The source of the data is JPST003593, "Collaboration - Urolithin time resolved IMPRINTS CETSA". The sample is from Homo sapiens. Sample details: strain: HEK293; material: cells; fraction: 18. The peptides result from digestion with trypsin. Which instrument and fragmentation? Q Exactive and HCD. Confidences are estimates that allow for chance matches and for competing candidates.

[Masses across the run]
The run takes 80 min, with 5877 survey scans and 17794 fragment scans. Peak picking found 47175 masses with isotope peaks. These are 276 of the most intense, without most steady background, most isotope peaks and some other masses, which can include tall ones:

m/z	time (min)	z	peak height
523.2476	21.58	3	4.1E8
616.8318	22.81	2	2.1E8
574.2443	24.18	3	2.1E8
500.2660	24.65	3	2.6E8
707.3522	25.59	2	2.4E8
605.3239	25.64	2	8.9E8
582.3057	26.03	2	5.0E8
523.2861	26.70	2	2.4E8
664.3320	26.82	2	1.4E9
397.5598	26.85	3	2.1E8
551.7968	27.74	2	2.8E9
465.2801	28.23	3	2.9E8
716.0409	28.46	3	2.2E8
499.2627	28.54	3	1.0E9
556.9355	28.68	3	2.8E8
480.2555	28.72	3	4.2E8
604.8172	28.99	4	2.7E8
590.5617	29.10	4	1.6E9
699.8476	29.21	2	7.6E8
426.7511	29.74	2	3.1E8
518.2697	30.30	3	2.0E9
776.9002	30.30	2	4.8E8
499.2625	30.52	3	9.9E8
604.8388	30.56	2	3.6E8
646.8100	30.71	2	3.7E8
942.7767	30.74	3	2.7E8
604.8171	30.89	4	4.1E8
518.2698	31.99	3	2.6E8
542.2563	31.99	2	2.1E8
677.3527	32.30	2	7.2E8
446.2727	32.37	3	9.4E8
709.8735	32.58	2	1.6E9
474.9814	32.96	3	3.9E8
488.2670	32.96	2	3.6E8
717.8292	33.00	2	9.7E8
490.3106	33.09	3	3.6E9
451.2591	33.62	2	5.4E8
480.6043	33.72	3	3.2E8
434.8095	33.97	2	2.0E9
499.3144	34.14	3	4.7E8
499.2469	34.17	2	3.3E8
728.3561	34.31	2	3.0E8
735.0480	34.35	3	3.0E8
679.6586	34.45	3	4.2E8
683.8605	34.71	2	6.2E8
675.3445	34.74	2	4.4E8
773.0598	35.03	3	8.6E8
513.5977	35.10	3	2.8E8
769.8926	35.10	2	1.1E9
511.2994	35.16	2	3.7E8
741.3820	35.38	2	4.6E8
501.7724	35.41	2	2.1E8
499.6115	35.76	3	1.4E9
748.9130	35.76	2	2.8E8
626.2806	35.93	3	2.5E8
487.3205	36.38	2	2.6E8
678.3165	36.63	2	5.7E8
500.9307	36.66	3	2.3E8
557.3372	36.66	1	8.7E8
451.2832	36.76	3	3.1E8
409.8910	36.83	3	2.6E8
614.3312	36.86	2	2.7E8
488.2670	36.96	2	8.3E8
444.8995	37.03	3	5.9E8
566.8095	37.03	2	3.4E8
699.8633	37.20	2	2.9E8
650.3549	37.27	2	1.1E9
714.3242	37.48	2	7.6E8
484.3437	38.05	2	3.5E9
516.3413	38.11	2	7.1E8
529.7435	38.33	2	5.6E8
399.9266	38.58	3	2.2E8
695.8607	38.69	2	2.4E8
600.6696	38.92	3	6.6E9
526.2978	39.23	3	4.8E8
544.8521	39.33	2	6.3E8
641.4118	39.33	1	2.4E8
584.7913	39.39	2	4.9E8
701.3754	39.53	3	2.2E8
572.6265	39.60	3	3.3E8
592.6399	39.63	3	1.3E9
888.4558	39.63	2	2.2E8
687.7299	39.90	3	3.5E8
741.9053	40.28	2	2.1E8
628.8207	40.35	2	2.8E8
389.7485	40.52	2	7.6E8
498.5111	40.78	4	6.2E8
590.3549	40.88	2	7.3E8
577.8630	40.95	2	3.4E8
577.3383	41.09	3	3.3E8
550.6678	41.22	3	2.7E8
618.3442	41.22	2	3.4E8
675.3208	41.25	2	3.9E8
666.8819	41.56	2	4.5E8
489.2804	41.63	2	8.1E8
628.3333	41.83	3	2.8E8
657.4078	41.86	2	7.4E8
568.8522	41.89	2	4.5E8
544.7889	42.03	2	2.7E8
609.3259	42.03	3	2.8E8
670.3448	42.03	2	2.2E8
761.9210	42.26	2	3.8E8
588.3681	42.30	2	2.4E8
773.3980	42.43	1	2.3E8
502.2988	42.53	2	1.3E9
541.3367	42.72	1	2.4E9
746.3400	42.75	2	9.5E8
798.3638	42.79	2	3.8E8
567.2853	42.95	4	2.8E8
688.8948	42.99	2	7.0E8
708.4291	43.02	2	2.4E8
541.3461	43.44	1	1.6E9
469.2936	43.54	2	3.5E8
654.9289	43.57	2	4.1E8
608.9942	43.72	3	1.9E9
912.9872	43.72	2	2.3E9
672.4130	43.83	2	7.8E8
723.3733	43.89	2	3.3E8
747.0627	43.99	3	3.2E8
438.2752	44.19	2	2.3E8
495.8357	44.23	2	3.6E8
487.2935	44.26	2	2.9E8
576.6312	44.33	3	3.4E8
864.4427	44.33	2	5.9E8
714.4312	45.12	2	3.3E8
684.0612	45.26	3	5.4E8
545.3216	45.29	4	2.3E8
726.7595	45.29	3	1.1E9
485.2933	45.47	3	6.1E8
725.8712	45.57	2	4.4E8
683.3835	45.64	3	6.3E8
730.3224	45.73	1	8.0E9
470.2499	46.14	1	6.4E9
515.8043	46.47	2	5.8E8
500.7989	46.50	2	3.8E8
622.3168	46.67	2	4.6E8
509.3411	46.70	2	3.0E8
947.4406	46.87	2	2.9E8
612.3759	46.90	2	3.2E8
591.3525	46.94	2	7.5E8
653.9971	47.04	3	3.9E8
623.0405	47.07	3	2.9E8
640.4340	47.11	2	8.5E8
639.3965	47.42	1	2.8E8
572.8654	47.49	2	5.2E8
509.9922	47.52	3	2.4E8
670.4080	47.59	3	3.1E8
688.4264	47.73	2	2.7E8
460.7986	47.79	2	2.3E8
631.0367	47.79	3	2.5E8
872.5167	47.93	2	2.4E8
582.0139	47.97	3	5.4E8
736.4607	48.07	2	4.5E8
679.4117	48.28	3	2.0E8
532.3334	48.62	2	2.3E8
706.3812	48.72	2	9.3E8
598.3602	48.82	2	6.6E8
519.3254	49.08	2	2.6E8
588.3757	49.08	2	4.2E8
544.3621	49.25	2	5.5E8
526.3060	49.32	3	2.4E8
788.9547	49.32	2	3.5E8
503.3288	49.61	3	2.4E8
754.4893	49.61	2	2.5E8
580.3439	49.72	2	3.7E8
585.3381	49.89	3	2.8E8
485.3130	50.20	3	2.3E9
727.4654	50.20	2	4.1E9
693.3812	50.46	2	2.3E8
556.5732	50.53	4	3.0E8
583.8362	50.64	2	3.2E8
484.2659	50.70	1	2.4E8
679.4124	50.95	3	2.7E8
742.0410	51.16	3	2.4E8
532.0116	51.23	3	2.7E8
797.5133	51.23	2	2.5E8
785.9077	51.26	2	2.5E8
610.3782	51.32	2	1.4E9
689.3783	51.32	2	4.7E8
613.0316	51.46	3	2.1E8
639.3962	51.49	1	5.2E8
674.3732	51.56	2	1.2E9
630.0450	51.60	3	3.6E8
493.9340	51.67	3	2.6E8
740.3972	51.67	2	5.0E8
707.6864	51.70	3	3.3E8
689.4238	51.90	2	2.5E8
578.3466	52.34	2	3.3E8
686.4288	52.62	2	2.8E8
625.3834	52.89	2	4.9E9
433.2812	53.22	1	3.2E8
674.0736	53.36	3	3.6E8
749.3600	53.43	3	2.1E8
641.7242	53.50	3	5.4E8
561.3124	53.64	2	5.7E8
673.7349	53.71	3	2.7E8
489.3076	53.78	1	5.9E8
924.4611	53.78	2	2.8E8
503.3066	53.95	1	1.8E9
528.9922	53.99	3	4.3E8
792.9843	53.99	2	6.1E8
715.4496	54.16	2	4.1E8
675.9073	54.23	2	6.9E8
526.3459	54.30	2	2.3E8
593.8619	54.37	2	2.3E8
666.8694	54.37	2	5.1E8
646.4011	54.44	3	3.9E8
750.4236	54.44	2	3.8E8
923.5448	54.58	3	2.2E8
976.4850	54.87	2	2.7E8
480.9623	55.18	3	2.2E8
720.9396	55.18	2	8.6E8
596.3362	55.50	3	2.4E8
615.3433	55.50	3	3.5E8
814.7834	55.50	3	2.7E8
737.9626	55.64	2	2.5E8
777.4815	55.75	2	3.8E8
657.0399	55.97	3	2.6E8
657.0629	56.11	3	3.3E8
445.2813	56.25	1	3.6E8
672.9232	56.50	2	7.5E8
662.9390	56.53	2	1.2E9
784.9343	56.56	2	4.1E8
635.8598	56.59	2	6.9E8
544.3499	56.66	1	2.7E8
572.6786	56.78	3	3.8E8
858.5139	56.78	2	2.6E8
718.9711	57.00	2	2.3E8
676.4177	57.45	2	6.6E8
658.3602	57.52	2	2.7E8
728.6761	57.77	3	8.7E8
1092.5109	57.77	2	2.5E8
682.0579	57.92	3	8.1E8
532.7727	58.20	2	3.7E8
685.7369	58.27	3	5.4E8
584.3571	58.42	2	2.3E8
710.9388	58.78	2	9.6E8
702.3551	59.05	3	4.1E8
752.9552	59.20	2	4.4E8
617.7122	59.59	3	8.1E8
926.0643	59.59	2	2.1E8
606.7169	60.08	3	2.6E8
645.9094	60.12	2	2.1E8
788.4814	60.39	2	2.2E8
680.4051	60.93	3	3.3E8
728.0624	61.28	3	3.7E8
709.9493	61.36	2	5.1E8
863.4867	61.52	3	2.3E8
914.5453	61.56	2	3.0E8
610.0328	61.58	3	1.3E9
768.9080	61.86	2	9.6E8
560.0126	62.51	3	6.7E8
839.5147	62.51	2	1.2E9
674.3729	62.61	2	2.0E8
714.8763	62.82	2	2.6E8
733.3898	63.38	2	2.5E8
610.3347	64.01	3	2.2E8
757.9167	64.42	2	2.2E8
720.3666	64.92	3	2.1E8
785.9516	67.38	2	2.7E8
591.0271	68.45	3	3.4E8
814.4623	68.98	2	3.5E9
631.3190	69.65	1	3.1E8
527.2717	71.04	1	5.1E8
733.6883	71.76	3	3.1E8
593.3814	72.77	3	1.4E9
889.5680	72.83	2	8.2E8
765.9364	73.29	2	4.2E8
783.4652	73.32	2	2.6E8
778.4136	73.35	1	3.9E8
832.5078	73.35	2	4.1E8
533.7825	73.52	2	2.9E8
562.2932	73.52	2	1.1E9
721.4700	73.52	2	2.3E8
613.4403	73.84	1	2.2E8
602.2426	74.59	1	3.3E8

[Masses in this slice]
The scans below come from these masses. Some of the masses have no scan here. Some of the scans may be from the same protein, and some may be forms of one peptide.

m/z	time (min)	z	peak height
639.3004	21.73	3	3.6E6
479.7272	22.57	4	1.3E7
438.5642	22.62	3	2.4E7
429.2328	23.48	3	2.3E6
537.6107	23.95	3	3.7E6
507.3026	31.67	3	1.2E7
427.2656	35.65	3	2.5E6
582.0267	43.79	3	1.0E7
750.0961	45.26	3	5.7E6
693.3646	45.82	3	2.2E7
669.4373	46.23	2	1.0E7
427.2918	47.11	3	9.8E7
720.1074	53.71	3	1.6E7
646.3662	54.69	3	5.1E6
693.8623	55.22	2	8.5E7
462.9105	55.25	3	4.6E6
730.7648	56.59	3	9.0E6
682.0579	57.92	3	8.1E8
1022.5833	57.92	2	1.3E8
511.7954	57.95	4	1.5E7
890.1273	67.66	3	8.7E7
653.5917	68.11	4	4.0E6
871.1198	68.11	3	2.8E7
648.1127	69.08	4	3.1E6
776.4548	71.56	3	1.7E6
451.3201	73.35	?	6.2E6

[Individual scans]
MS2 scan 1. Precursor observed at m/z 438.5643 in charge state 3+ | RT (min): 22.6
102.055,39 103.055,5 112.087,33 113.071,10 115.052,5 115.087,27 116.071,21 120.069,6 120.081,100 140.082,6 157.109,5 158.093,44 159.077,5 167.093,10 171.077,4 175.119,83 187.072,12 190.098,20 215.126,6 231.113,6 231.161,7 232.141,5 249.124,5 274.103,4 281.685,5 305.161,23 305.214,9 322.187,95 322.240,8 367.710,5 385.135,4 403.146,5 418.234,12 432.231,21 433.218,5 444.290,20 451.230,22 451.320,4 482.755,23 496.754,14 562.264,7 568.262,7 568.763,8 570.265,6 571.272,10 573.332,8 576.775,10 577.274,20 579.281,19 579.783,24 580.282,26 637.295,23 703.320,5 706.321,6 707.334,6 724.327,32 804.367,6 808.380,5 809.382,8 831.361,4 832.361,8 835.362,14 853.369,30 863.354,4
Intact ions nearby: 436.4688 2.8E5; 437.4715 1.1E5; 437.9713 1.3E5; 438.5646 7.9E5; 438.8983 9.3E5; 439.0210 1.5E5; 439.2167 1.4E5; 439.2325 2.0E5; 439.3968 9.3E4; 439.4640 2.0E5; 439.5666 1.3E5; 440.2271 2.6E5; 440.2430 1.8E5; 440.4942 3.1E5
Peak labels: imm(F) = 120.08, y2 = 322.19, y1 = 175.12, y1-NH3 = 158.09, imm(E) = 102.06, imm(R-NH3) = 112.09, y6 = 724.33, y7 = 853.37, y2-NH3 = 305.16, y5 = 637.30, y3 = 451.23, b5 2+ = 432.23, b6 2+ = 496.75, y7-H2O = 835.36, int(GE) = 187.07, cleaved tag = 305.21, b2-NH3 = 573.33, b1 2+ = 231.16, y4-H2O = 562.26, y6-H2O = 706.32, y3-H2O = 433.22, y1-H2O = 157.11, int(GE-CO) = 159.08, b4 2+ = 367.71, int(ESGE) = 403.15, int(ESG) = 274.10
Candidate: [TMTpro]-RESGEEFR (prob. 0.99)
Source protein: Alpha-2-macroglobulin receptor-associated protein (LRPAP1, P30533)

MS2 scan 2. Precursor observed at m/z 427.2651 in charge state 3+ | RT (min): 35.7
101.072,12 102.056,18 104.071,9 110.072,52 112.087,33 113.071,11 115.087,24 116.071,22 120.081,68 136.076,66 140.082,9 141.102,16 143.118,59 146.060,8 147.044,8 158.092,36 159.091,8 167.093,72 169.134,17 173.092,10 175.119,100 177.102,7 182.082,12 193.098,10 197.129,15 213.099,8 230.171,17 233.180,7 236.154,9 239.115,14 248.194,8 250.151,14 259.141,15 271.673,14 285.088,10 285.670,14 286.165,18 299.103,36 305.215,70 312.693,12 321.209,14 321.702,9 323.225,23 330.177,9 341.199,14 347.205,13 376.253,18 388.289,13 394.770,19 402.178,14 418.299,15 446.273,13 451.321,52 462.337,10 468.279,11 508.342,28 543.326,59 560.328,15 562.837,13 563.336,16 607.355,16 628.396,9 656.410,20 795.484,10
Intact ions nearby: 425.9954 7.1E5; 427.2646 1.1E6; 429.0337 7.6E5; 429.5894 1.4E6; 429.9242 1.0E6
Peak labels: y1 = 175.12, cleaved tag = 305.22, imm(Y) = 136.08, y5 = 543.33, y1-NH3 = 158.09, imm(R-NH3) = 112.09, y6 = 656.41, b2-NH3 = 607.36, y2-NH3 = 259.14, y3 = 347.21, y4 = 446.27, b2 2+ = 312.69, b1 = 468.28, y7-NH3 = 795.48, y3-NH3 = 330.18
Candidate: [TMTpro]-YRLPVATR (prob. 0.99)
Source protein: TRPM8 channel-associated factor 1 (TCAF1, Q9Y4C2)

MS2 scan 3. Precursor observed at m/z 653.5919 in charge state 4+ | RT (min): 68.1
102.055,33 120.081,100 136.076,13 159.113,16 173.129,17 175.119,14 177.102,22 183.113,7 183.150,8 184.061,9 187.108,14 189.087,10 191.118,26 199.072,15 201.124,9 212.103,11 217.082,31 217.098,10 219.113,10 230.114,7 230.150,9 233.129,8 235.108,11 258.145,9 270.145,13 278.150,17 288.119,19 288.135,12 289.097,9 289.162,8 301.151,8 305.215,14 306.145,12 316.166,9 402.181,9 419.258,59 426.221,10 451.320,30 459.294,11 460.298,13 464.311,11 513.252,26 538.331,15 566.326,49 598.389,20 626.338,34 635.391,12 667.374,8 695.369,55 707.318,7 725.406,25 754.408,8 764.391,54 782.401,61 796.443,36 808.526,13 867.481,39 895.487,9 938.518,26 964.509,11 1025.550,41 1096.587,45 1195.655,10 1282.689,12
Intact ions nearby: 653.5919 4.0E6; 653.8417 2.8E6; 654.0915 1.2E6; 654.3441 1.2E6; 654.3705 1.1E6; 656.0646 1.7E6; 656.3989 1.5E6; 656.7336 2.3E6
Peak labels: imm(F) = 120.08, b4 = 782.40, b1 = 419.26, b3 = 695.37, b4-H2O = 764.39, b2 = 566.33, y11 = 1096.59, y10 = 1025.55, y8 = 867.48, y7 = 796.44, y5 = 626.34, imm(E) = 102.06, int(ES) = 217.08, y4 = 513.25, int(AF-CO) = 191.12, y9 = 938.52, y6 = 725.41, int(SEA) = 288.12, int(SL-CO) = 173.13, int(SV-CO) = 159.11, int(ES-H2O) = 199.07, a2 = 538.33, int(SV) = 187.11, y1 = 175.12, cleaved tag = 305.22, int(AFS) = 306.15, y13 = 1282.69, int(AFS-H2O) = 288.14, b6-H2O = 964.51, int(ASA-H2O) = 212.10, int(FS) = 235.11, y12 = 1195.66, int(AF) = 219.11, y3 = 426.22, int(FS-H2O) = 217.10, int(ES-CO) = 189.09, int(SVA) = 258.15, int(SL) = 201.12, b5 = 895.49, a3 = 667.37, a4 = 754.41, int(ASAA) = 301.15, y2 = 289.16, int(ASA) = 230.11, int(SL-H2O) = 183.11
Candidate: [TMTpro]-NFESLSEAFSVASAAAVLSHNR (prob. 0.99)
Source protein: Dolichyl-diphosphooligosaccharide--protein glycosyltransferase subunit 2 (RPN2, P04844)

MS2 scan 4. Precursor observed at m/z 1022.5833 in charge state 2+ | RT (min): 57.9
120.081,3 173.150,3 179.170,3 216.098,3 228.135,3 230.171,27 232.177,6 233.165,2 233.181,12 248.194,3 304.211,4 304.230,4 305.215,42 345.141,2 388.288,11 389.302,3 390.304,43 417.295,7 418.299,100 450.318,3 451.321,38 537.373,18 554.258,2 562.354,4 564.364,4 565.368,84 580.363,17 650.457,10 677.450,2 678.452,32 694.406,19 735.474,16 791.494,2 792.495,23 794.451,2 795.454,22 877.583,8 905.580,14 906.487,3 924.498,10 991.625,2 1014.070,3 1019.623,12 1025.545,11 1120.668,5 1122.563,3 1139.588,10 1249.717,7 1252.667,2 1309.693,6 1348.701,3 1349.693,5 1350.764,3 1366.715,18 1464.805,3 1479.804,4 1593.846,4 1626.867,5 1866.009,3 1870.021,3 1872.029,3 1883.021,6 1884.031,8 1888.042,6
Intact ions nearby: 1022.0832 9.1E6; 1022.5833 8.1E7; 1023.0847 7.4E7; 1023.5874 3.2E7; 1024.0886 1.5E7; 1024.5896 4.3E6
Peak labels: b1 = 418.30, b2 = 565.37, a1 = 390.30, cleaved tag = 305.22, y1 = 451.32, b3 = 678.45, b5 = 792.50, y4 = 795.45, y3 = 694.41, a2 = 537.37, y10 = 1366.72, y2 = 580.36, b4 = 735.47, b6 = 905.58, b7 = 1019.62, y6 = 1025.55, a3 = 650.46, y7 = 1139.59, y5 = 924.50, a6 = 877.58, b9 = 1249.72, y9 = 1309.69, b8 = 1120.67, y10-NH3 = 1349.69, y12 = 1626.87, b12 = 1593.85, y2-H2O = 562.35, y11 = 1479.80, b10 = 1350.76, y10-H2O = 1348.70, y5-H2O = 906.49, int(NT) = 216.10, y7-NH3 = 1122.56, b11 = 1464.81, prec-NH3 2+ = 1014.07, imm(F) = 120.08, int(LN) = 228.14, a7 = 991.63, y8 = 1252.67, int(NTE) = 345.14
Candidate: [TMTpro]-LFIGGLNTETNEK[TMTpro] (prob. 0.99)
Source protein: RNA binding motif protein, X-linked-like-1 (RBMXL1, Q96E39) (or a close relative)

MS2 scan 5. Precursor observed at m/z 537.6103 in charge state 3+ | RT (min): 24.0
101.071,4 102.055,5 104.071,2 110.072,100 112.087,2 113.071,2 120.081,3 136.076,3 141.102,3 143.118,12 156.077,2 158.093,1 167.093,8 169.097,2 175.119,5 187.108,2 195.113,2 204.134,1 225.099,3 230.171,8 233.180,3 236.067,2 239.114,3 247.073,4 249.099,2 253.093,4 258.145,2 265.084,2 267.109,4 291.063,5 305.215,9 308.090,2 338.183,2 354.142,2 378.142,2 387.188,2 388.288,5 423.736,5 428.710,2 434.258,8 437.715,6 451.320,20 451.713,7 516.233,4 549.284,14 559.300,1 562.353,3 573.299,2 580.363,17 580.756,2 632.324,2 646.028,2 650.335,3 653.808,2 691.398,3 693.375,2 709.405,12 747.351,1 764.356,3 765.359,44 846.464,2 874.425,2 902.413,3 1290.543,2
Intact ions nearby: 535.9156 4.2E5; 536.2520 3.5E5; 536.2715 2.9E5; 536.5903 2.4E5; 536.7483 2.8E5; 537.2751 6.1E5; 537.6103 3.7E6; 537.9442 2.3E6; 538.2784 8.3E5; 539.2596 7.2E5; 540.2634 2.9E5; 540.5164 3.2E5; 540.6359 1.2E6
Peak labels: imm(H) = 110.07, b4 = 765.36, y1 = 451.32, y2 = 580.36, b2 = 549.28, y3 = 709.41, cleaved tag = 305.22, b1 = 434.26, b5 2+ = 451.71, imm(E) = 102.06, y4 2+ = 423.74, int(HE) = 267.11, int(DH) = 253.09, b6 2+ = 516.23, int(HE-CO) = 239.11, y2-H2O = 562.35, b5 = 902.41, int(DH-CO) = 225.10, y3-H2O = 691.40, b3 = 650.34, int(TDH) = 354.14, y4 = 846.46, b7 2+ = 580.76, int(HE-H2O) = 249.10, b3-H2O = 632.32, a5 = 874.43, b4-H2O = 747.35
Candidate: [TMTpro]-EDTDHEEK[TMTpro] (prob. 0.99)
Source protein: PC4 and SFRS1-interacting protein (PSIP1, O75475)

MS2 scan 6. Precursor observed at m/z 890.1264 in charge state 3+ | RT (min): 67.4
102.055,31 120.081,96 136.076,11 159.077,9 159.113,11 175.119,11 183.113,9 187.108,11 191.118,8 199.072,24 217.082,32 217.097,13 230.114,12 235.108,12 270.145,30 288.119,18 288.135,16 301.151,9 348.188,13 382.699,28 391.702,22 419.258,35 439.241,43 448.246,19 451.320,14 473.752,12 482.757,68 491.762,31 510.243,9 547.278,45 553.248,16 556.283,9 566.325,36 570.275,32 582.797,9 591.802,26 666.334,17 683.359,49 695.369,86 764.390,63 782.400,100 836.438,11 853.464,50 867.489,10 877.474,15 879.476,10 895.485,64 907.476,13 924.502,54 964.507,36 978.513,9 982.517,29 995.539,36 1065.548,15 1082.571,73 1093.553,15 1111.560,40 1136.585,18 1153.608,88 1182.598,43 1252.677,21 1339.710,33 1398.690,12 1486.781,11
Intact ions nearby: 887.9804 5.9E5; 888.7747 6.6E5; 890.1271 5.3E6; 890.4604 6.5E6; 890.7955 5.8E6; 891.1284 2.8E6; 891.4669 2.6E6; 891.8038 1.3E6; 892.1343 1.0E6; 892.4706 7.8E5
Compared with scan 3, the neutral mass is about 57.02 Da heavier. Recurring here: scan 3's b1, b2, b3, b4, b5 and y1. Shifted by that mass: that scan's y4 to 570.28, y5 to 683.36, y7 to 853.46, y8 to 924.50, y9 to 995.54.
Peak labels: b4 = 782.40, imm(F) = 120.08, y11 = 1153.61, b3 = 695.37, y10 = 1082.57, b5 = 895.49, b4-H2O = 764.39, y8 = 924.50, y7 = 853.46, y5 = 683.36, b8 = 1182.60, b7 = 1111.56, b2 = 566.33, b6-H2O = 964.51, y9 = 995.54, b1 = 419.26, y13 = 1339.71, int(ES) = 217.08, y4 = 570.28, imm(E) = 102.06, b6 = 982.52, int(ES-H2O) = 199.07, y12 = 1252.68, y11-NH3 = 1136.59, int(SEA) = 288.12, y5-NH3 = 666.33, y4-NH3 = 553.25, b5-H2O = 877.47, b7-H2O = 1093.55, y10-NH3 = 1065.55, int(FS-H2O) = 217.10, y8-NH3 = 907.48, b10-H2O = 1398.69, int(FS) = 235.11, int(ASA) = 230.11, y14 = 1486.78, int(SV) = 187.11, y7-NH3 = 836.44, y1 = 175.12, int(SV-CO) = 159.11, a5 = 867.49, int(AS) = 159.08, y9-NH3 = 978.51, int(ASAA) = 301.15
Candidate: [TMTpro]-NFESLSEAFSVASAAAVLSH[Carbamidomethyl]NR (prob. 0.60)
Source protein: Dolichyl-diphosphooligosaccharide--protein glycosyltransferase subunit 2 (RPN2, P04844), if the peptide is right

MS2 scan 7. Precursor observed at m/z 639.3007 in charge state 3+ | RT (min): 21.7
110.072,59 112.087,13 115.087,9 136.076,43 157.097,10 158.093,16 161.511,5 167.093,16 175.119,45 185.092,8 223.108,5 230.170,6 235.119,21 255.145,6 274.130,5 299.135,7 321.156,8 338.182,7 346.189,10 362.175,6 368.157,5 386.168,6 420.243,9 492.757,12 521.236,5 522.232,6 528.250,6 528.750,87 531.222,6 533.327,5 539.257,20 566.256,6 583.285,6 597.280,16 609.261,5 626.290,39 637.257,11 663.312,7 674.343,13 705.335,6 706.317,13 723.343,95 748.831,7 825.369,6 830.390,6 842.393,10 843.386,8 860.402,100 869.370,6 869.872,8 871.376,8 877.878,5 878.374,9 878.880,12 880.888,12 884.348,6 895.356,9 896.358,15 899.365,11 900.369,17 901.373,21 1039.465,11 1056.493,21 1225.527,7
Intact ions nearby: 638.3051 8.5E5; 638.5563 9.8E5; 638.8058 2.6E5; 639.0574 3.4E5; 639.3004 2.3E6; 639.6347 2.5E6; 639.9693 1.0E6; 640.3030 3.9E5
Peak labels: y8 = 860.40, y7 = 723.34, b6 2+ = 528.75, imm(H) = 110.07, y1 = 175.12, imm(Y) = 136.08, y6 = 626.29, int(HP) = 235.12, b6 = 1056.49, y5 = 539.26, b7 2+ = 597.28, y1-NH3 = 158.09, imm(R-NH3) = 112.09, b3-NH3 = 674.34, y7-NH3 = 706.32, b6-NH3 = 1039.47, b3 2+ = 346.19, y8-H2O = 842.39, int(PS-CO) = 157.10, b1 = 420.24, int(PS) = 185.09, y2-NH3 = 321.16, int(PSGG) = 299.14, y2 = 338.18, y13 2+ = 748.83, y11 = 1225.53, int(PSGGS) = 386.17, y7-H2O = 705.34, y5-NH3 = 522.23, y7 2+ = 362.18, y6-NH3 = 609.26
Candidate: [TMTpro]-DRDYSDHPSGGSYR (prob. 0.99)
Source protein: RNA binding motif protein, X-linked-like-1 (RBMXL1, Q96E39) (or a close relative)

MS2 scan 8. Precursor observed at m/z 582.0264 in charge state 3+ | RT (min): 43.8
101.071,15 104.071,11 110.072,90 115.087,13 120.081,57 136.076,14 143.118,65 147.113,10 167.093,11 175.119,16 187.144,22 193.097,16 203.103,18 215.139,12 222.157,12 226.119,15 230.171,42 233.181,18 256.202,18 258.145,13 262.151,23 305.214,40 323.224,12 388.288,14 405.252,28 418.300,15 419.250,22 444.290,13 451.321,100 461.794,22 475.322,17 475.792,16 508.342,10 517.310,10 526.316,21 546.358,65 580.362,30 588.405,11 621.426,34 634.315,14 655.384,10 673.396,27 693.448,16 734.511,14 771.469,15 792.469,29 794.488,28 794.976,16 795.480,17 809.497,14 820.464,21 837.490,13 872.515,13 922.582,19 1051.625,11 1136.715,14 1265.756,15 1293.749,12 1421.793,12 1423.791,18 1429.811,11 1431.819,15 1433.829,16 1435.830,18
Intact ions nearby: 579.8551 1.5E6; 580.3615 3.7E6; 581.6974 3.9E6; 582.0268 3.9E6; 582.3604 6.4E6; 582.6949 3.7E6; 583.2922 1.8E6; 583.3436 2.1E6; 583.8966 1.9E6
Peak labels: y1 = 451.32, imm(F) = 120.08, cleaved tag = 305.21, y2 = 580.36, y4 = 794.49, b3-NH3 = 673.40, b4 2+ = 419.25, b6 2+ = 526.32, b4-NH3 = 820.46, y3 = 693.45, b5 2+ = 475.79, imm(Q) = 101.07, y8-H2O = 1265.76, a4 = 809.50, b4 = 837.49, b8 = 1293.75, b6 = 1051.63, b6-H2O 2+ = 517.31
Candidate: [TMTpro]-RQTFITLEK[TMTpro] (prob. 0.99)
Source protein: Telomere-associated protein RIF1 (RIF1, Q5UIP0)

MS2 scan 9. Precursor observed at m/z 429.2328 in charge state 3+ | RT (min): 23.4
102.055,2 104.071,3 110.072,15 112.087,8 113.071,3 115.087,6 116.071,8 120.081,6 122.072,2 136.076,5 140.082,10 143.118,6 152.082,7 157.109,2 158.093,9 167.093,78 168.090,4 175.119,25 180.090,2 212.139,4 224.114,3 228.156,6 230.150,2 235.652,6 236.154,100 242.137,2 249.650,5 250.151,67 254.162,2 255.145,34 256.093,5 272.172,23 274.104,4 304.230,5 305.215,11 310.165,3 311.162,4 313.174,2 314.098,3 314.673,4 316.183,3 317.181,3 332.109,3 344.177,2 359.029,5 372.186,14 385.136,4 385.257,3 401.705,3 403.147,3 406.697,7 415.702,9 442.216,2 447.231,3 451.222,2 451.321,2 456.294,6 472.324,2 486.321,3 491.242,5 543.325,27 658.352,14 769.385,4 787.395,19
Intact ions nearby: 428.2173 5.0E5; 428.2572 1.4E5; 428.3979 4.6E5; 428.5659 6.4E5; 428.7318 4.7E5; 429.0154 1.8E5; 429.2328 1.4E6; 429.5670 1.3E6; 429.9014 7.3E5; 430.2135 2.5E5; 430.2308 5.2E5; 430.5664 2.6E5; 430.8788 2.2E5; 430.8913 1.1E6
Peak labels: b1 2+ = 250.15, y2-NH3 = 255.15, y5 = 543.33, y1 = 175.12, y2 = 272.17, y7 = 787.40, imm(H) = 110.07, y6 = 658.35, b3 2+ = 372.19, cleaved tag = 305.22, b4 2+ = 415.70, y1-NH3 = 158.09, imm(R-NH3) = 112.09, b4-H2O 2+ = 406.70, y4 = 456.29, int(DSA-H2O) = 256.09, y7-H2O = 769.39, b2 2+ = 314.67, int(DSA) = 274.10, y3 = 385.26, int(EDS-H2O) = 314.10, int(EDSA) = 403.15, int(EDS) = 332.11, b5-H2O 2+ = 442.22, imm(E) = 102.06, b5 2+ = 451.22, y2-H2O = 254.16, y1-H2O = 157.11
Candidate: [TMTpro]-H[Carbamidomethyl]EDSAIPR (prob. 0.90)
Source protein: Cell division cycle 5-like protein (CDC5L, Q99459)

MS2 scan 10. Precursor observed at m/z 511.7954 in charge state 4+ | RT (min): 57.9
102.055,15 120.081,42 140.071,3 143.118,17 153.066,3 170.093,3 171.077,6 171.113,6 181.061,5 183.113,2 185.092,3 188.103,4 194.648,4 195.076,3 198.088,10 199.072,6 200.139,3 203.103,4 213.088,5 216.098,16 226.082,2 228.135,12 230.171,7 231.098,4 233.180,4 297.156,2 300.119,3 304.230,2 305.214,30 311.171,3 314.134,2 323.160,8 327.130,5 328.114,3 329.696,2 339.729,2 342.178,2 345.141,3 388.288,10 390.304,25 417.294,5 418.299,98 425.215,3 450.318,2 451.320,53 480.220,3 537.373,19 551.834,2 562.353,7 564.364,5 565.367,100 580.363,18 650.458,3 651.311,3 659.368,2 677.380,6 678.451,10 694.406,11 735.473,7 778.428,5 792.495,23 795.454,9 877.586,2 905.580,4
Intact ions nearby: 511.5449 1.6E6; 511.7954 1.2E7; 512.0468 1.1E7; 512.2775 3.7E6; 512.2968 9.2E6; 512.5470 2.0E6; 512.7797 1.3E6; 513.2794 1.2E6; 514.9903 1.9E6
The same neutral mass as scan 4, at another charge and at about the same time. Shared peaks include that scan's b3, b4, b5, b6, y1, y2, y3 and y4.
Peak labels: b2 = 565.37, b1 = 418.30, y1 = 451.32, imm(F) = 120.08, cleaved tag = 305.21, a1 = 390.30, b5 = 792.50, a2 = 537.37, y2 = 580.36, int(IG-CO) = 143.12, int(NT) = 216.10, imm(E) = 102.06, int(LN) = 228.14, y3 = 694.41, int(NT-H2O) = 198.09, b3 = 678.45, y4 = 795.45, b4 = 735.47, y2-H2O = 562.35, y3-NH3 = 677.38, int(IG) = 171.11, int(NTE-H2O) = 327.13, y4-NH3 = 778.43, int(TE-H2O) = 213.09, b6 = 905.58, int(TE) = 231.10, int(NT-CO) = 188.10, int(TE-CO) = 203.10, a3 = 650.46, int(NTE) = 345.14, int(LN-CO) = 200.14, a6 = 877.59, int(GGLN) = 342.18
Candidate: [TMTpro]-LFIGGLNTETNEK[TMTpro] (prob. 0.99)
Source protein: RNA binding motif protein, X-linked-like-1 (RBMXL1, Q96E39) (or a close relative)

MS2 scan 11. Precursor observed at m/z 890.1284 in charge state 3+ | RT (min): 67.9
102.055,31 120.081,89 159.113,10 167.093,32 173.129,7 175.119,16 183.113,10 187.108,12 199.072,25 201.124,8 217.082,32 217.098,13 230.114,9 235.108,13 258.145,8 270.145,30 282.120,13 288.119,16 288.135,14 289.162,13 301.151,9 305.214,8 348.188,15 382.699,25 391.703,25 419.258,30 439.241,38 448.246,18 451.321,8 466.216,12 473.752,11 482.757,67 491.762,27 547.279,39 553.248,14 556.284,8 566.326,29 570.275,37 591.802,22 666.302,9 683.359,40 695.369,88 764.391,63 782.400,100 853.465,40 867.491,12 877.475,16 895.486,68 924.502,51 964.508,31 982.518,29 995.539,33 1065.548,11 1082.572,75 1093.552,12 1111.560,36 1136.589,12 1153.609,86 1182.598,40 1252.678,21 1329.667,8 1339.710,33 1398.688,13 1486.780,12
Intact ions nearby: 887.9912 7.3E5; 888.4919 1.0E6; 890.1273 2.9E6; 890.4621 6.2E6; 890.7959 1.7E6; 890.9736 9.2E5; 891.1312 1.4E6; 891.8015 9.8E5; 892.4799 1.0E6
Compared with scan 3, this peptide measures about 57.02 Da heavier. The peaks in common include scan 3's b1, b2, b3, b4, b5, y1 and y2. Shifted by that mass: scan 3's y4 to 570.28, y5 to 683.36, y7 to 853.47, y8 to 924.50, y9 to 995.54.
Peak labels: b4 = 782.40, imm(F) = 120.08, b3 = 695.37, y11 = 1153.61, y10 = 1082.57, b5 = 895.49, b4-H2O = 764.39, y8 = 924.50, b8 = 1182.60, y7 = 853.47, y5 = 683.36, y4 = 570.28, b7 = 1111.56, y13 = 1339.71, y9 = 995.54, int(ES) = 217.08, imm(E) = 102.06, b6-H2O = 964.51, b1 = 419.26, b2 = 566.33, b6 = 982.52, int(ES-H2O) = 199.07, y12 = 1252.68, y1 = 175.12, b5-H2O = 877.48, int(SEA) = 288.12, y4-NH3 = 553.25, y2 = 289.16, int(SH[Carbamidomethyl]) = 282.12, int(FS) = 235.11, b10-H2O = 1398.69, int(FS-H2O) = 217.10, y3-NH3 = 466.22, y14 = 1486.78, b7-H2O = 1093.55, int(SV) = 187.11, y11-NH3 = 1136.59, a5 = 867.49, y10-NH3 = 1065.55, int(SL-H2O) = 183.11, int(SV-CO) = 159.11, int(ASA) = 230.11, int(ASAA) = 301.15, int(SVA) = 258.15, cleaved tag = 305.21, int(SL) = 201.12, b9 = 1329.67, int(SL-CO) = 173.13
Candidate: [TMTpro]-NFESLSEAFSVASAAAVLSH[Carbamidomethyl]NR (prob. 0.75)
Source protein: Dolichyl-diphosphooligosaccharide--protein glycosyltransferase subunit 2 (RPN2, P04844), if the peptide is right

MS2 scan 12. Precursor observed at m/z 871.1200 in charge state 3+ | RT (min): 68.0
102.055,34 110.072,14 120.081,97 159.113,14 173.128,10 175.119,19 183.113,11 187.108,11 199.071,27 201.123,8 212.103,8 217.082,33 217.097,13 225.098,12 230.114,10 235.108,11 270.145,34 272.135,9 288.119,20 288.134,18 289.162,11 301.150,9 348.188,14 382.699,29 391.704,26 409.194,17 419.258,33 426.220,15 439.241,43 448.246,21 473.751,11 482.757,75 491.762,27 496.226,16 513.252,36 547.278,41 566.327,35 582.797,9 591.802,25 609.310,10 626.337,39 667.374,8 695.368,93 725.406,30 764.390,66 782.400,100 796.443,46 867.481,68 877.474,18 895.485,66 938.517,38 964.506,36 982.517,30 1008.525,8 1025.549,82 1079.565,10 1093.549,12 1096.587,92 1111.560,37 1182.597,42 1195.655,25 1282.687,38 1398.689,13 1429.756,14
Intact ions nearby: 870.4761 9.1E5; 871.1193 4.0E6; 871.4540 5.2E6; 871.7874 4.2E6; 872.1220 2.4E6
Same neutral mass as scan 3, in a different charge state and at about the same time. Shared peaks include that scan's y6, y7, y8, y9, y10, y11, y12 and y13.
Peak labels: b4 = 782.40, imm(F) = 120.08, b3 = 695.37, y11 = 1096.59, y10 = 1025.55, y8 = 867.48, b4-H2O = 764.39, b5 = 895.49, y7 = 796.44, b8 = 1182.60, y5 = 626.34, y9 = 938.52, y13 = 1282.69, b7 = 1111.56, y4 = 513.25, b6-H2O = 964.51, b2 = 566.33, imm(E) = 102.06, int(ES) = 217.08, b1 = 419.26, b6 = 982.52, y6 = 725.41, int(ES-H2O) = 199.07, y12 = 1195.66, int(SEA) = 288.12, y1 = 175.12, b5-H2O = 877.47, y3-NH3 = 409.19, y4-NH3 = 496.23, y3 = 426.22, y14 = 1429.76, imm(H) = 110.07, int(SV-CO) = 159.11, int(FS-H2O) = 217.10, b10-H2O = 1398.69, int(SH) = 225.10, b7-H2O = 1093.55, y2 = 289.16, int(SV) = 187.11, int(SL-H2O) = 183.11, int(FS) = 235.11, y11-NH3 = 1079.57, int(ASA) = 230.11, y5-NH3 = 609.31, int(SL-CO) = 173.13, y2-NH3 = 272.14, int(ASAA) = 301.15, y10-NH3 = 1008.53, int(ASA-H2O) = 212.10, int(SL) = 201.12, a3 = 667.37
Candidate: [TMTpro]-NFESLSEAFSVASAAAVLSHNR (prob. 0.99)
Source protein: Dolichyl-diphosphooligosaccharide--protein glycosyltransferase subunit 2 (RPN2, P04844)

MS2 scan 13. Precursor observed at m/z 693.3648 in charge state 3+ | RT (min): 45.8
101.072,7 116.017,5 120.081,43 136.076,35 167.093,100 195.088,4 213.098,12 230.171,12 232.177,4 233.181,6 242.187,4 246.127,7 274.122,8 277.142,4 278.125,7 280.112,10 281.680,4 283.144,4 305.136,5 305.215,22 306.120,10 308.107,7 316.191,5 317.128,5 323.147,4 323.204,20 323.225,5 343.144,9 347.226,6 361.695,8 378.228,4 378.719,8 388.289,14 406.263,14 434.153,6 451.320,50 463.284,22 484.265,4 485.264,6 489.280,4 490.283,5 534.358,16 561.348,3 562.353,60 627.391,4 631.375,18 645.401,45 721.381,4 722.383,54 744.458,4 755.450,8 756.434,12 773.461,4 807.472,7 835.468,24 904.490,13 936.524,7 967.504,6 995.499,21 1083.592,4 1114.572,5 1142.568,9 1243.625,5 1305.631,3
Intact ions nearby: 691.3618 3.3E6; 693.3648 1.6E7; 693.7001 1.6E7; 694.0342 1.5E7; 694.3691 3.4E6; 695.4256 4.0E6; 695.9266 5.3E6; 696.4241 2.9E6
Peak labels: b3 = 562.35, b4 = 722.38, y1 = 451.32, y2 = 645.40, imm(F) = 120.08, imm(Y) = 136.08, b5 = 835.47, b2 = 463.28, cleaved tag = 305.22, b6 = 995.50, y2 2+ = 323.20, a3 = 534.36, b1 = 406.26, y3-NH3 = 756.43, int(C[Carbamidomethyl]F-CO) = 280.11, b7 = 1142.57, y3-NH3 2+ = 378.72, y3-H2O = 755.45, int(C[Carbamidomethyl]I) = 274.12, int(C[Carbamidomethyl]I-CO) = 246.13, y4 = 936.52, a5 = 807.47, imm(Q) = 101.07, int(C[Carbamidomethyl]F) = 308.11, a6 = 967.50, int(C[Carbamidomethyl]IC[Carbamidomethyl]) = 434.15, a7 = 1114.57, y6 = 1243.63, int(GVC[Carbamidomethyl]) = 317.13, int(QH[Carbamidomethyl]) = 323.15, y3 = 773.46, y5 = 1083.59, y2-H2O = 627.39, b8 = 1305.63
Candidate: [TMTpro]-TGVC[Carbamidomethyl]IC[Carbamidomethyl]FYQH[Carbamidomethyl]K[TMTpro] (prob. 0.90)
Source protein: Nucleolar RNA helicase 2 (DDX21, Q9NR30)

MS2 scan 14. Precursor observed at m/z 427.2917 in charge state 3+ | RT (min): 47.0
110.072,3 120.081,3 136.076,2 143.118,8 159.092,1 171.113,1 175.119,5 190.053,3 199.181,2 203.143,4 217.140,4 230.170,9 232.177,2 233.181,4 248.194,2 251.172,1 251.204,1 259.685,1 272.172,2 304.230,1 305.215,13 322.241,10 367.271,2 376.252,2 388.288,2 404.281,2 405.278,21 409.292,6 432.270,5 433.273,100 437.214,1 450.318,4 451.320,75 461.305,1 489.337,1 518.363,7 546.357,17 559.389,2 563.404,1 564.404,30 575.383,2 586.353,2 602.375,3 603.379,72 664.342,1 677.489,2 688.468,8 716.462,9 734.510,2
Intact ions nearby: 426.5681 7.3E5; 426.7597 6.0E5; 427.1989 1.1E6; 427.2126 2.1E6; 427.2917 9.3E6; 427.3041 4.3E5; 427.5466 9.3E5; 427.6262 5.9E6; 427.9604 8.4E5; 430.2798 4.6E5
Peak labels: y1 = 451.32, b4 = 603.38, y2 = 564.40, b3 = 546.36, cleaved tag = 305.22, b5 = 716.46, a5 = 688.47, int(LG-CO) = 143.12, a3 = 518.36, a4 = 575.38, y3 = 677.49, y4 = 734.51, b1 = 376.25, int(LG) = 171.11, b2 = 489.34
Candidate: [TMTpro]-ALGGLLK[TMTpro] (prob. 0.30) / [TMTpro]-ALGGILK[TMTpro] (prob. 0.30) / [TMTpro]-AIGGIIK[TMTpro] (prob. 0.30)
Source protein: Myoglobin (MB, P02144) (or a close relative)

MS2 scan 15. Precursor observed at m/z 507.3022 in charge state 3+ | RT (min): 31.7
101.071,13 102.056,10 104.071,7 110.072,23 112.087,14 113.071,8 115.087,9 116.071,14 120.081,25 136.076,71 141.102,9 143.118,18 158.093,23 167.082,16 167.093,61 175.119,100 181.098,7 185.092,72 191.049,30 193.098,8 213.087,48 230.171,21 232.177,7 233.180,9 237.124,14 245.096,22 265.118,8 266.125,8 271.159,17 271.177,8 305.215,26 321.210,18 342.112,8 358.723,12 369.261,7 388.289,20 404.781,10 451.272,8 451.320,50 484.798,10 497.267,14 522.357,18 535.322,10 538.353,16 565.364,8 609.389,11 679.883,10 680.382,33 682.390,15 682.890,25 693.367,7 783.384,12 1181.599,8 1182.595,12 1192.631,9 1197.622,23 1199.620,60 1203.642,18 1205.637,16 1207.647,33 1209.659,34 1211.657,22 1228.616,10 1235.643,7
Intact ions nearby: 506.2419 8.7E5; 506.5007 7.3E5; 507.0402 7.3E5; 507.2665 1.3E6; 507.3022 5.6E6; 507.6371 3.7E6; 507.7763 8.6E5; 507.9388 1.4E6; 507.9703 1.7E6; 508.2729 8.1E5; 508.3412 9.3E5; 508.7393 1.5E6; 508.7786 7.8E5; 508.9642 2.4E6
Peak labels: y1 = 175.12, imm(Y) = 136.08, cleaved tag = 305.22, y1-NH3 = 158.09, imm(R-NH3) = 112.09, y6 = 783.38, b4 2+ = 535.32, b2 2+ = 404.78, b3 2+ = 484.80, y3 = 451.27, y2-NH3 = 271.18, b1 2+ = 369.26
Candidate: [TMTpro]-K[TMTpro]AC[Carbamidomethyl]TYIR (prob. 0.95)
Source protein: Dolichyl-diphosphooligosaccharide--protein glycosyltransferase subunit 2 (RPN2, P04844)

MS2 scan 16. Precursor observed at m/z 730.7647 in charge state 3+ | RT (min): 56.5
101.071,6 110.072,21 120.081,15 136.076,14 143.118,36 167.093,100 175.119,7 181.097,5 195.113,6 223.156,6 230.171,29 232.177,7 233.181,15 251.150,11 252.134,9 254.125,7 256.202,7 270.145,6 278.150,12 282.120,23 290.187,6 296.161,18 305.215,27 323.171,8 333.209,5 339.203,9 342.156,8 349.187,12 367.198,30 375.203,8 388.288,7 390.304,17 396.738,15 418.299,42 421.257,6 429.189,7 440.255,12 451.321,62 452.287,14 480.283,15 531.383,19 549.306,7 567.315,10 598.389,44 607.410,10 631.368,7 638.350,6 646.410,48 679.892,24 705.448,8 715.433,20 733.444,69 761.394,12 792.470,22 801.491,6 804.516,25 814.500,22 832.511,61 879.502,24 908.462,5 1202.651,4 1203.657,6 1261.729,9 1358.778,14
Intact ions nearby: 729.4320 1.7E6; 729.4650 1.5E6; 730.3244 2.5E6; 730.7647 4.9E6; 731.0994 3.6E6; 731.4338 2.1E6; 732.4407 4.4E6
Peak labels: b4 = 733.44, y1 = 451.32, b5 = 832.51, b3 = 646.41, y2 = 598.39, b1 = 418.30, int(PPTA) = 367.20, cleaved tag = 305.22, a5 = 804.52, y9 2+ = 679.89, y4 = 879.50, int(SH[Carbamidomethyl]) = 282.12, b5-H2O = 814.50, y3 = 792.47, imm(H) = 110.07, b4-H2O = 715.43, b2 = 531.38, int(PPT) = 296.16, a1 = 390.30, imm(F) = 120.08, int(PPTAI) = 480.28, y3 2+ = 396.74, y9 = 1358.78, int(PPT-H2O) = 278.15, y4 2+ = 440.26, int(PPTAIS) = 567.32, y8 = 1261.73, int(PTA-H2O) = 252.13, int(H[Carbamidomethyl]F) = 342.16, a4 = 705.45, y8 2+ = 631.37, int(SH[Carbamidomethyl]F) = 429.19, int(SH[Carbamidomethyl]-CO) = 254.13, int(PP) = 195.11, int(PTA) = 270.15
Candidate: [TMTpro]-LLDSVPPTAISH[Carbamidomethyl]FK[TMTpro] (prob. 0.90)
Source protein: Nucleolar RNA helicase 2 (DDX21, Q9NR30)

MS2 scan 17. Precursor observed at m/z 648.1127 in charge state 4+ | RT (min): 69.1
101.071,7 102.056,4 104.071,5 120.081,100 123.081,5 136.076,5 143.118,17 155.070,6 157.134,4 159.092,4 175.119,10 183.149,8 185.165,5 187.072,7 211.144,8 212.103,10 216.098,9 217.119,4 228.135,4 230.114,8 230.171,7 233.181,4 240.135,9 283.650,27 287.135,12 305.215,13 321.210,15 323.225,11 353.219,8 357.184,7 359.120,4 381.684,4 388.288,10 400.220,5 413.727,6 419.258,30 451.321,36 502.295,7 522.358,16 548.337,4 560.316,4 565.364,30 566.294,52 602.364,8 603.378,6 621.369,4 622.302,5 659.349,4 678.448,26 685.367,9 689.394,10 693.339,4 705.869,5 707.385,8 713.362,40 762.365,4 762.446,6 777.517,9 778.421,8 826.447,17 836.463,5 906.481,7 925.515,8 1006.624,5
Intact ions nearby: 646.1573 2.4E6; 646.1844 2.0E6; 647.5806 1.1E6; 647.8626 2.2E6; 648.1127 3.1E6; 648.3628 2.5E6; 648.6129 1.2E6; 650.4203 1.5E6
Peak labels: imm(F) = 120.08, b2 = 566.29, b3 = 713.36, y1 = 451.32, y2 = 565.36, b1 = 419.26, y3 = 678.45, b4 = 826.45, cleaved tag = 305.22, int(TQ-H2O) = 212.10, a3 = 685.37, y4 = 777.52, int(TQ) = 230.11, b5 = 925.52, int(GE) = 187.07, b2-CH4SO = 502.30, imm(Q) = 101.07, b4-CH4SO = 762.45, y6 = 1006.62, int(GEGD) = 359.12, imm(E) = 102.06, int(QV) = 228.14, y2-NH3 = 548.34
Candidate: [TMTpro]-NM[Oxidation]FLVGEGDSVITQVLNK[TMTpro] isolated at M+1 (prob. 0.99)
Source protein: PC4 and SFRS1-interacting protein (PSIP1, O75475)

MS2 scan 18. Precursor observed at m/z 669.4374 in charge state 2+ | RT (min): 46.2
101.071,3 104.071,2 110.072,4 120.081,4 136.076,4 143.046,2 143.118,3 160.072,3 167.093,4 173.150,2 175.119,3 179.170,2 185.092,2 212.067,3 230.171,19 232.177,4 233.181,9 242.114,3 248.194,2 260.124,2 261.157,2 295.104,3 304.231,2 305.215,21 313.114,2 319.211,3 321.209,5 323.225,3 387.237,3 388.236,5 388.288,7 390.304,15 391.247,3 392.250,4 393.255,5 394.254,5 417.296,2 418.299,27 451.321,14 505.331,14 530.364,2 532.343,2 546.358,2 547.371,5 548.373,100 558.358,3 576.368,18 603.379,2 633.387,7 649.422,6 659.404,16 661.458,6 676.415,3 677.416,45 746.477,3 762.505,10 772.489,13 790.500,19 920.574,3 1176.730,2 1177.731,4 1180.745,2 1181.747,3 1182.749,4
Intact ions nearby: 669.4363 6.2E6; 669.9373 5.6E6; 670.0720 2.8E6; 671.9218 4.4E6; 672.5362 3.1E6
Peak labels: y2 = 548.37, b4 = 677.42, b1 = 418.30, cleaved tag = 305.22, b5 = 790.50, b3 = 576.37, b4-H2O = 659.40, a1 = 390.30, b2 = 505.33, y1 = 451.32, b5-H2O = 772.49, y4 = 762.51, y3 = 661.46, a4 = 649.42, y6 = 920.57, int(SAT-H2O) = 242.11, b3-H2O = 558.36, int(SAT) = 260.12, y2-H2O = 530.36
Candidate: [TMTpro]-LSATIPK[TMTpro] (prob. 0.85) / [TMTpro]-ISATIPK[TMTpro] (prob. 0.10)
Source protein: Cytoskeleton-associated protein 2 (CKAP2, Q8WWK9) (or a close relative)

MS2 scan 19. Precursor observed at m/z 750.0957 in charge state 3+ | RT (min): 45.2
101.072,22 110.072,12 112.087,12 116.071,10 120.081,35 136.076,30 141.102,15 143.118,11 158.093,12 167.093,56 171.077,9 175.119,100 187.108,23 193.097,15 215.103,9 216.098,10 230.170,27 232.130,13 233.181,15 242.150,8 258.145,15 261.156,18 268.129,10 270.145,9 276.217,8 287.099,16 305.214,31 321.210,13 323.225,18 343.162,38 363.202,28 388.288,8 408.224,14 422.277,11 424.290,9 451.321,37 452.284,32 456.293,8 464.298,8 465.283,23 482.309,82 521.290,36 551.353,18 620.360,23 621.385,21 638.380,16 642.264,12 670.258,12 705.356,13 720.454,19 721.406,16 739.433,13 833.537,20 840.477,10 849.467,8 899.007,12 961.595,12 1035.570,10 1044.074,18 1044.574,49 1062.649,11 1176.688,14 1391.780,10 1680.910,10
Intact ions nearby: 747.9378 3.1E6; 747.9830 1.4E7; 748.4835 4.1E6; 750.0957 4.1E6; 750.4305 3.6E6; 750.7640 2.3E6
Peak labels: y1 = 175.12, y4 = 482.31, imm(F) = 120.08, b1 = 452.28, cleaved tag = 305.21, y4-NH3 = 465.28, imm(Q) = 101.07, y5-NH3 = 621.39, y7-NH3 = 833.54, y6-NH3 = 720.45, b2 = 551.35, b3 = 638.38, y10-NH3 = 1176.69, b4 = 739.43, y8-NH3 = 961.60, imm(R-NH3) = 112.09, y1-NH3 = 158.09, y16 2+ = 899.01, y9-NH3 = 1062.65, y12-NH3 = 1391.78, y15-NH3 = 1680.91, b5 = 840.48, a1 = 424.29, y15 2+ = 849.47, y4-H2O = 464.30
Candidate: [TMTpro]-FVSTTSQNTQLVRPPIR (prob. 0.90)
Source protein: Cytoskeleton-associated protein 2 (CKAP2, Q8WWK9)

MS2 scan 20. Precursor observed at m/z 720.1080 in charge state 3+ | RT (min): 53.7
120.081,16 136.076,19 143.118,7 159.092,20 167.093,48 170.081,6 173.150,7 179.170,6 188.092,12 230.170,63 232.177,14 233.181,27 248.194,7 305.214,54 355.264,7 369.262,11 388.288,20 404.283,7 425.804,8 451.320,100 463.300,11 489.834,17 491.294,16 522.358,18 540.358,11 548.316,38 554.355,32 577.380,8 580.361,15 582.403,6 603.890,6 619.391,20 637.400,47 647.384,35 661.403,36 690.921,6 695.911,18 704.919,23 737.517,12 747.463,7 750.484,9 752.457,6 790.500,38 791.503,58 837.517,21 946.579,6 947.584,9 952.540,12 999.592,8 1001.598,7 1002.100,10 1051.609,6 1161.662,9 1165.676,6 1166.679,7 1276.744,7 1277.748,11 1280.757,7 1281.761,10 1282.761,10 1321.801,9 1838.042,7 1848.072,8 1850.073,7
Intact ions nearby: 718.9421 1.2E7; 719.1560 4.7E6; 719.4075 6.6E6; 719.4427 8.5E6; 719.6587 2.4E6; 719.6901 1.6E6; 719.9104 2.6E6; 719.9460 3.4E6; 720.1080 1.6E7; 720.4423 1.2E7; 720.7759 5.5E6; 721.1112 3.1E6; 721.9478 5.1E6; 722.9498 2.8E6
Peak labels: y1 = 451.32, cleaved tag = 305.21, y2 = 637.40, b6 2+ = 661.40, b4 2+ = 554.36, b7 2+ = 704.92, y4 = 837.52, imm(W) = 159.09, y2-H2O = 619.39, b7-H2O 2+ = 695.91, b3 2+ = 489.83, y5 = 952.54, b1 = 737.52, b1 2+ = 369.26, y3 = 750.48, b6 = 1321.80, b2 2+ = 425.80, b8-H2O 2+ = 752.46, b5 2+ = 603.89, y6 = 1051.61
Candidate: [TMTpro]-K[TMTpro]LQEVDSLWK[TMTpro] (prob. 0.99)
Source protein: Nucleolar protein 58 (NOP58, Q9Y2X3)

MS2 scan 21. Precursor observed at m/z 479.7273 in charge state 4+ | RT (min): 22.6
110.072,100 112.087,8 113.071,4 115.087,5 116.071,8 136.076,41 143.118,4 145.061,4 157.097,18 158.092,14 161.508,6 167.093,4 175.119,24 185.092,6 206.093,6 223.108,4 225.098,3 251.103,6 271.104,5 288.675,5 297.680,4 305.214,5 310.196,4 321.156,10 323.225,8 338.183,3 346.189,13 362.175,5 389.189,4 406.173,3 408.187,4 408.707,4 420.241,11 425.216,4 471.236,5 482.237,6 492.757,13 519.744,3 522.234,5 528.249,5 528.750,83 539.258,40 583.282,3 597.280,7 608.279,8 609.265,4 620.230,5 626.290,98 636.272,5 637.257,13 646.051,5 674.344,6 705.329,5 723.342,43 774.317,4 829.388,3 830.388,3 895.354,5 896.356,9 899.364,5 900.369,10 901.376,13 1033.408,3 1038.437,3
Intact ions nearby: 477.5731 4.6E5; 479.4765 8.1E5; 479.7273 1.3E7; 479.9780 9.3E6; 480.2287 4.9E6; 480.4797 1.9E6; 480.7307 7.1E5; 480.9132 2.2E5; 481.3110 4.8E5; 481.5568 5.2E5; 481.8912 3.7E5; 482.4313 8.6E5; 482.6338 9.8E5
Same neutral mass as scan 7, at another charge. Recurring here: that scan's b6 2+, b7 2+, y1, y2, y5, y6, y7 and y7 2+.
Peak labels: imm(H) = 110.07, y6 = 626.29, b6 2+ = 528.75, y7 = 723.34, imm(Y) = 136.08, y5 = 539.26, y1 = 175.12, int(PS-CO) = 157.10, y1-NH3 = 158.09, b3 2+ = 346.19, b1 = 420.24, y2-NH3 = 321.16, y6-H2O = 608.28, imm(R-NH3) = 112.09, b7 2+ = 597.28, int(YS) = 251.10, int(PS) = 185.09, b3-NH3 = 674.34, y4 = 482.24, b2 2+ = 288.68, y7 2+ = 362.18, y7-H2O = 705.33, cleaved tag = 305.21, b5 2+ = 471.24, y5-NH3 = 522.23, int(YS-CO) = 223.11, y3 = 425.22, int(SG) = 145.06, y3-NH3 = 408.19, y6-NH3 = 609.27, y2 = 338.18, b6-H2O 2+ = 519.74
Candidate: [TMTpro]-DRDYSDHPSGGSYR (prob. 0.99)
Source protein: RNA binding motif protein, X-linked-like-1 (RBMXL1, Q96E39) (or a close relative)

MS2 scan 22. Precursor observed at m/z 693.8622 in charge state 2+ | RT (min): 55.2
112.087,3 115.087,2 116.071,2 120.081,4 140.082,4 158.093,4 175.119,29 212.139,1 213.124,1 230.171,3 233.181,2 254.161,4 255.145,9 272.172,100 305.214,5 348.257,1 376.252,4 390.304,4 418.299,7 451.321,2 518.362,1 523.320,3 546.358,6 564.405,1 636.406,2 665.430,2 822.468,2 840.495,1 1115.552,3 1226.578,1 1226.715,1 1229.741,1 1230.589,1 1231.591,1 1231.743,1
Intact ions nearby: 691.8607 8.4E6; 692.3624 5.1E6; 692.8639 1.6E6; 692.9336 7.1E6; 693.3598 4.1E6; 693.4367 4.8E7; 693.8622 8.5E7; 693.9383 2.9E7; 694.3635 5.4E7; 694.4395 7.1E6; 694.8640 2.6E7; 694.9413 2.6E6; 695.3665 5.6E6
Peak labels: y2 = 272.17, y1 = 175.12, y2-NH3 = 255.15, b1 = 418.30, b2 = 546.36, cleaved tag = 305.21, imm(F) = 120.08, a1 = 390.30, y1-NH3 = 158.09, y2-H2O = 254.16, imm(R-NH3) = 112.09, b6 = 1115.55, a3 = 665.43, b4 = 840.50, a2 = 518.36
Candidate: [TMTpro]-LQFFC[Carbamidomethyl]DPR (prob. 0.95)
Source protein: Acylglycerol kinase, mitochondrial (AGK, Q53H12)

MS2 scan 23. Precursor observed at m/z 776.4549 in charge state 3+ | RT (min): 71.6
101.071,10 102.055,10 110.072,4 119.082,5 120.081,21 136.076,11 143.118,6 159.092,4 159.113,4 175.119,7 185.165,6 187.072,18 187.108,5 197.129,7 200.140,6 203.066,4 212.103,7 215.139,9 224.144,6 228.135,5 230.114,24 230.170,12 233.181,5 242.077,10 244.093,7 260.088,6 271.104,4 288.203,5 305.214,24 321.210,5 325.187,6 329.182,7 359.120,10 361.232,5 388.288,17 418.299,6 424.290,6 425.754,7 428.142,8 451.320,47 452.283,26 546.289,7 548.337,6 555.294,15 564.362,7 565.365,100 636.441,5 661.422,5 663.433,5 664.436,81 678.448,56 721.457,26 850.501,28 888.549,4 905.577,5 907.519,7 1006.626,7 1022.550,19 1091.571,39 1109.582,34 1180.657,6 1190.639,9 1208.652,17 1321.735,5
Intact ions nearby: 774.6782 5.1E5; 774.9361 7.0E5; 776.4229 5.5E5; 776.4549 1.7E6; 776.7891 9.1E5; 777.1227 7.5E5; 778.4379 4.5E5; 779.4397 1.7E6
Peak labels: b2 = 565.37, b3 = 664.44, y3 = 678.45, y1 = 451.32, b8-H2O = 1091.57, b8 = 1109.58, b5 = 850.50, b1 = 452.28, b4 = 721.46, int(TQ) = 230.11, cleaved tag = 305.21, imm(F) = 120.08, b7 = 1022.55, int(GE) = 187.07, b9 = 1208.65, imm(Q) = 101.07, int(GDS-H2O) = 242.08, imm(E) = 102.06, int(GEGD) = 359.12, b9-H2O = 1190.64, int(IT) = 215.14, int(TQ-H2O) = 212.10, int(GEG) = 244.09, int(TQV) = 329.18, int(IT-H2O) = 197.13, y6 = 1006.63, b6 = 907.52, y2-NH3 = 548.34, int(GDS) = 260.09, a9 = 1180.66, int(QV-CO) = 200.14, a1 = 424.29, int(QV) = 228.14, y3-NH3 = 661.42, int(SV) = 187.11, a3 = 636.44, b10 = 1321.74, y5 = 905.58, y5-NH3 = 888.55, int(DS) = 203.07, int(SV-CO) = 159.11
Candidate: [TMTpro]-FLVGEGDSVITQVLNK[TMTpro] (prob. 0.99)
Source protein: PC4 and SFRS1-interacting protein (PSIP1, O75475)

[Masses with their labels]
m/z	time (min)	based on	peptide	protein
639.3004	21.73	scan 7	[TMTpro]-DRDYSDHPSGGSYR	RBMXL1 (or a close relative)
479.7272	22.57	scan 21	[TMTpro]-DRDYSDHPSGGSYR	RBMXL1 (or a close relative)
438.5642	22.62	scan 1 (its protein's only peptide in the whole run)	[TMTpro]-RESGEEFR	LRPAP1 (rests on one peptide)
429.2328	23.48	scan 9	[TMTpro]-H[Carbamidomethyl]EDSAIPR	CDC5L
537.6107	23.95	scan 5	[TMTpro]-EDTDHEEK[TMTpro]	PSIP1
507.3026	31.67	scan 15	[TMTpro]-K[TMTpro]AC[Carbamidomethyl]TYIR	RPN2
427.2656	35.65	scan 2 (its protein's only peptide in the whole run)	[TMTpro]-YRLPVATR	TCAF1 (rests on one peptide)
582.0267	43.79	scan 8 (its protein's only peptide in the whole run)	[TMTpro]-RQTFITLEK[TMTpro]	RIF1 (rests on one peptide)
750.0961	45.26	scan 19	[TMTpro]-FVSTTSQNTQLVRPPIR	CKAP2
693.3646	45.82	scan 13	[TMTpro]-TGVC[Carbamidomethyl]IC[Carbamidomethyl]FYQH[Carbamidomethyl]K[TMTpro]	DDX21
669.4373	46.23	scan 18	[TMTpro]-LSATIPK[TMTpro]	CKAP2 (or a close relative)
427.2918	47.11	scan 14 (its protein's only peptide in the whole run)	[TMTpro]-ALGGLLK[TMTpro] (I or L uncertain)	MB (or a close relative) (rests on one peptide)
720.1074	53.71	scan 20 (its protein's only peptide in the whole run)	[TMTpro]-K[TMTpro]LQEVDSLWK[TMTpro]	NOP58 (rests on one peptide)
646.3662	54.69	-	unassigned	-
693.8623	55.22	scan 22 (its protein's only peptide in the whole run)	[TMTpro]-LQFFC[Carbamidomethyl]DPR	AGK (rests on one peptide)
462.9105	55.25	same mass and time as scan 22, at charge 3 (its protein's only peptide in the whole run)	[TMTpro]-LQFFC[Carbamidomethyl]DPR	AGK (rests on one peptide)
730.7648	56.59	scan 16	[TMTpro]-LLDSVPPTAISH[Carbamidomethyl]FK[TMTpro]	DDX21
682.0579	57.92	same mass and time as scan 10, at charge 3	[TMTpro]-LFIGGLNTETNEK[TMTpro]	RBMXL1 (or a close relative)
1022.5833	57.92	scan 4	[TMTpro]-LFIGGLNTETNEK[TMTpro]	RBMXL1 (or a close relative)
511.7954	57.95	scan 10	[TMTpro]-LFIGGLNTETNEK[TMTpro]	RBMXL1 (or a close relative)
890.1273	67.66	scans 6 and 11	[TMTpro]-NFESLSEAFSVASAAAVLSH[Carbamidomethyl]NR (uncertain)	RPN2, if the peptide is right
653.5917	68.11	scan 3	[TMTpro]-NFESLSEAFSVASAAAVLSHNR	RPN2
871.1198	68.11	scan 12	[TMTpro]-NFESLSEAFSVASAAAVLSHNR	RPN2
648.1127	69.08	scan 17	[TMTpro]-NM[Oxidation]FLVGEGDSVITQVLNK[TMTpro] isolated at M+1	PSIP1
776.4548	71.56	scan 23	[TMTpro]-FLVGEGDSVITQVLNK[TMTpro]	PSIP1
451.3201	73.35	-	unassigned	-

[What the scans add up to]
- Scans 3, 12 and 15: 2 peptides of Dolichyl-diphosphooligosaccharide--protein glycosyltransferase subunit 2 (RPN2, P04844). These scans cover residues 70-76 and 245-266 of its 631 residues. Scans 6 and 11 may belong here too.
- Scans 4, 7, 10 and 21: 2 peptides of RNA binding motif protein, X-linked-like-1 (RBMXL1, Q96E39). These scans cover residues 10-22 and 269-282 of its 390 residues. Each could also come from a close relative.
- Scans 5, 17 and 23: 3 peptides of PC4 and SFRS1-interacting protein (PSIP1, O75475). These scans cover residues 120-127 and 425-442 of its 530 residues.
- Scans 13 and 16: 2 peptides of Nucleolar RNA helicase 2 (DDX21, Q9NR30). These scans cover residues 534-544 and 582-595 of its 783 residues.
- Scans 18 and 19: 2 peptides of Cytoskeleton-associated protein 2 (CKAP2, Q8WWK9). These scans cover residues 208-214 and 242-258 of its 683 residues. 1 of the peptides could also come from a close relative.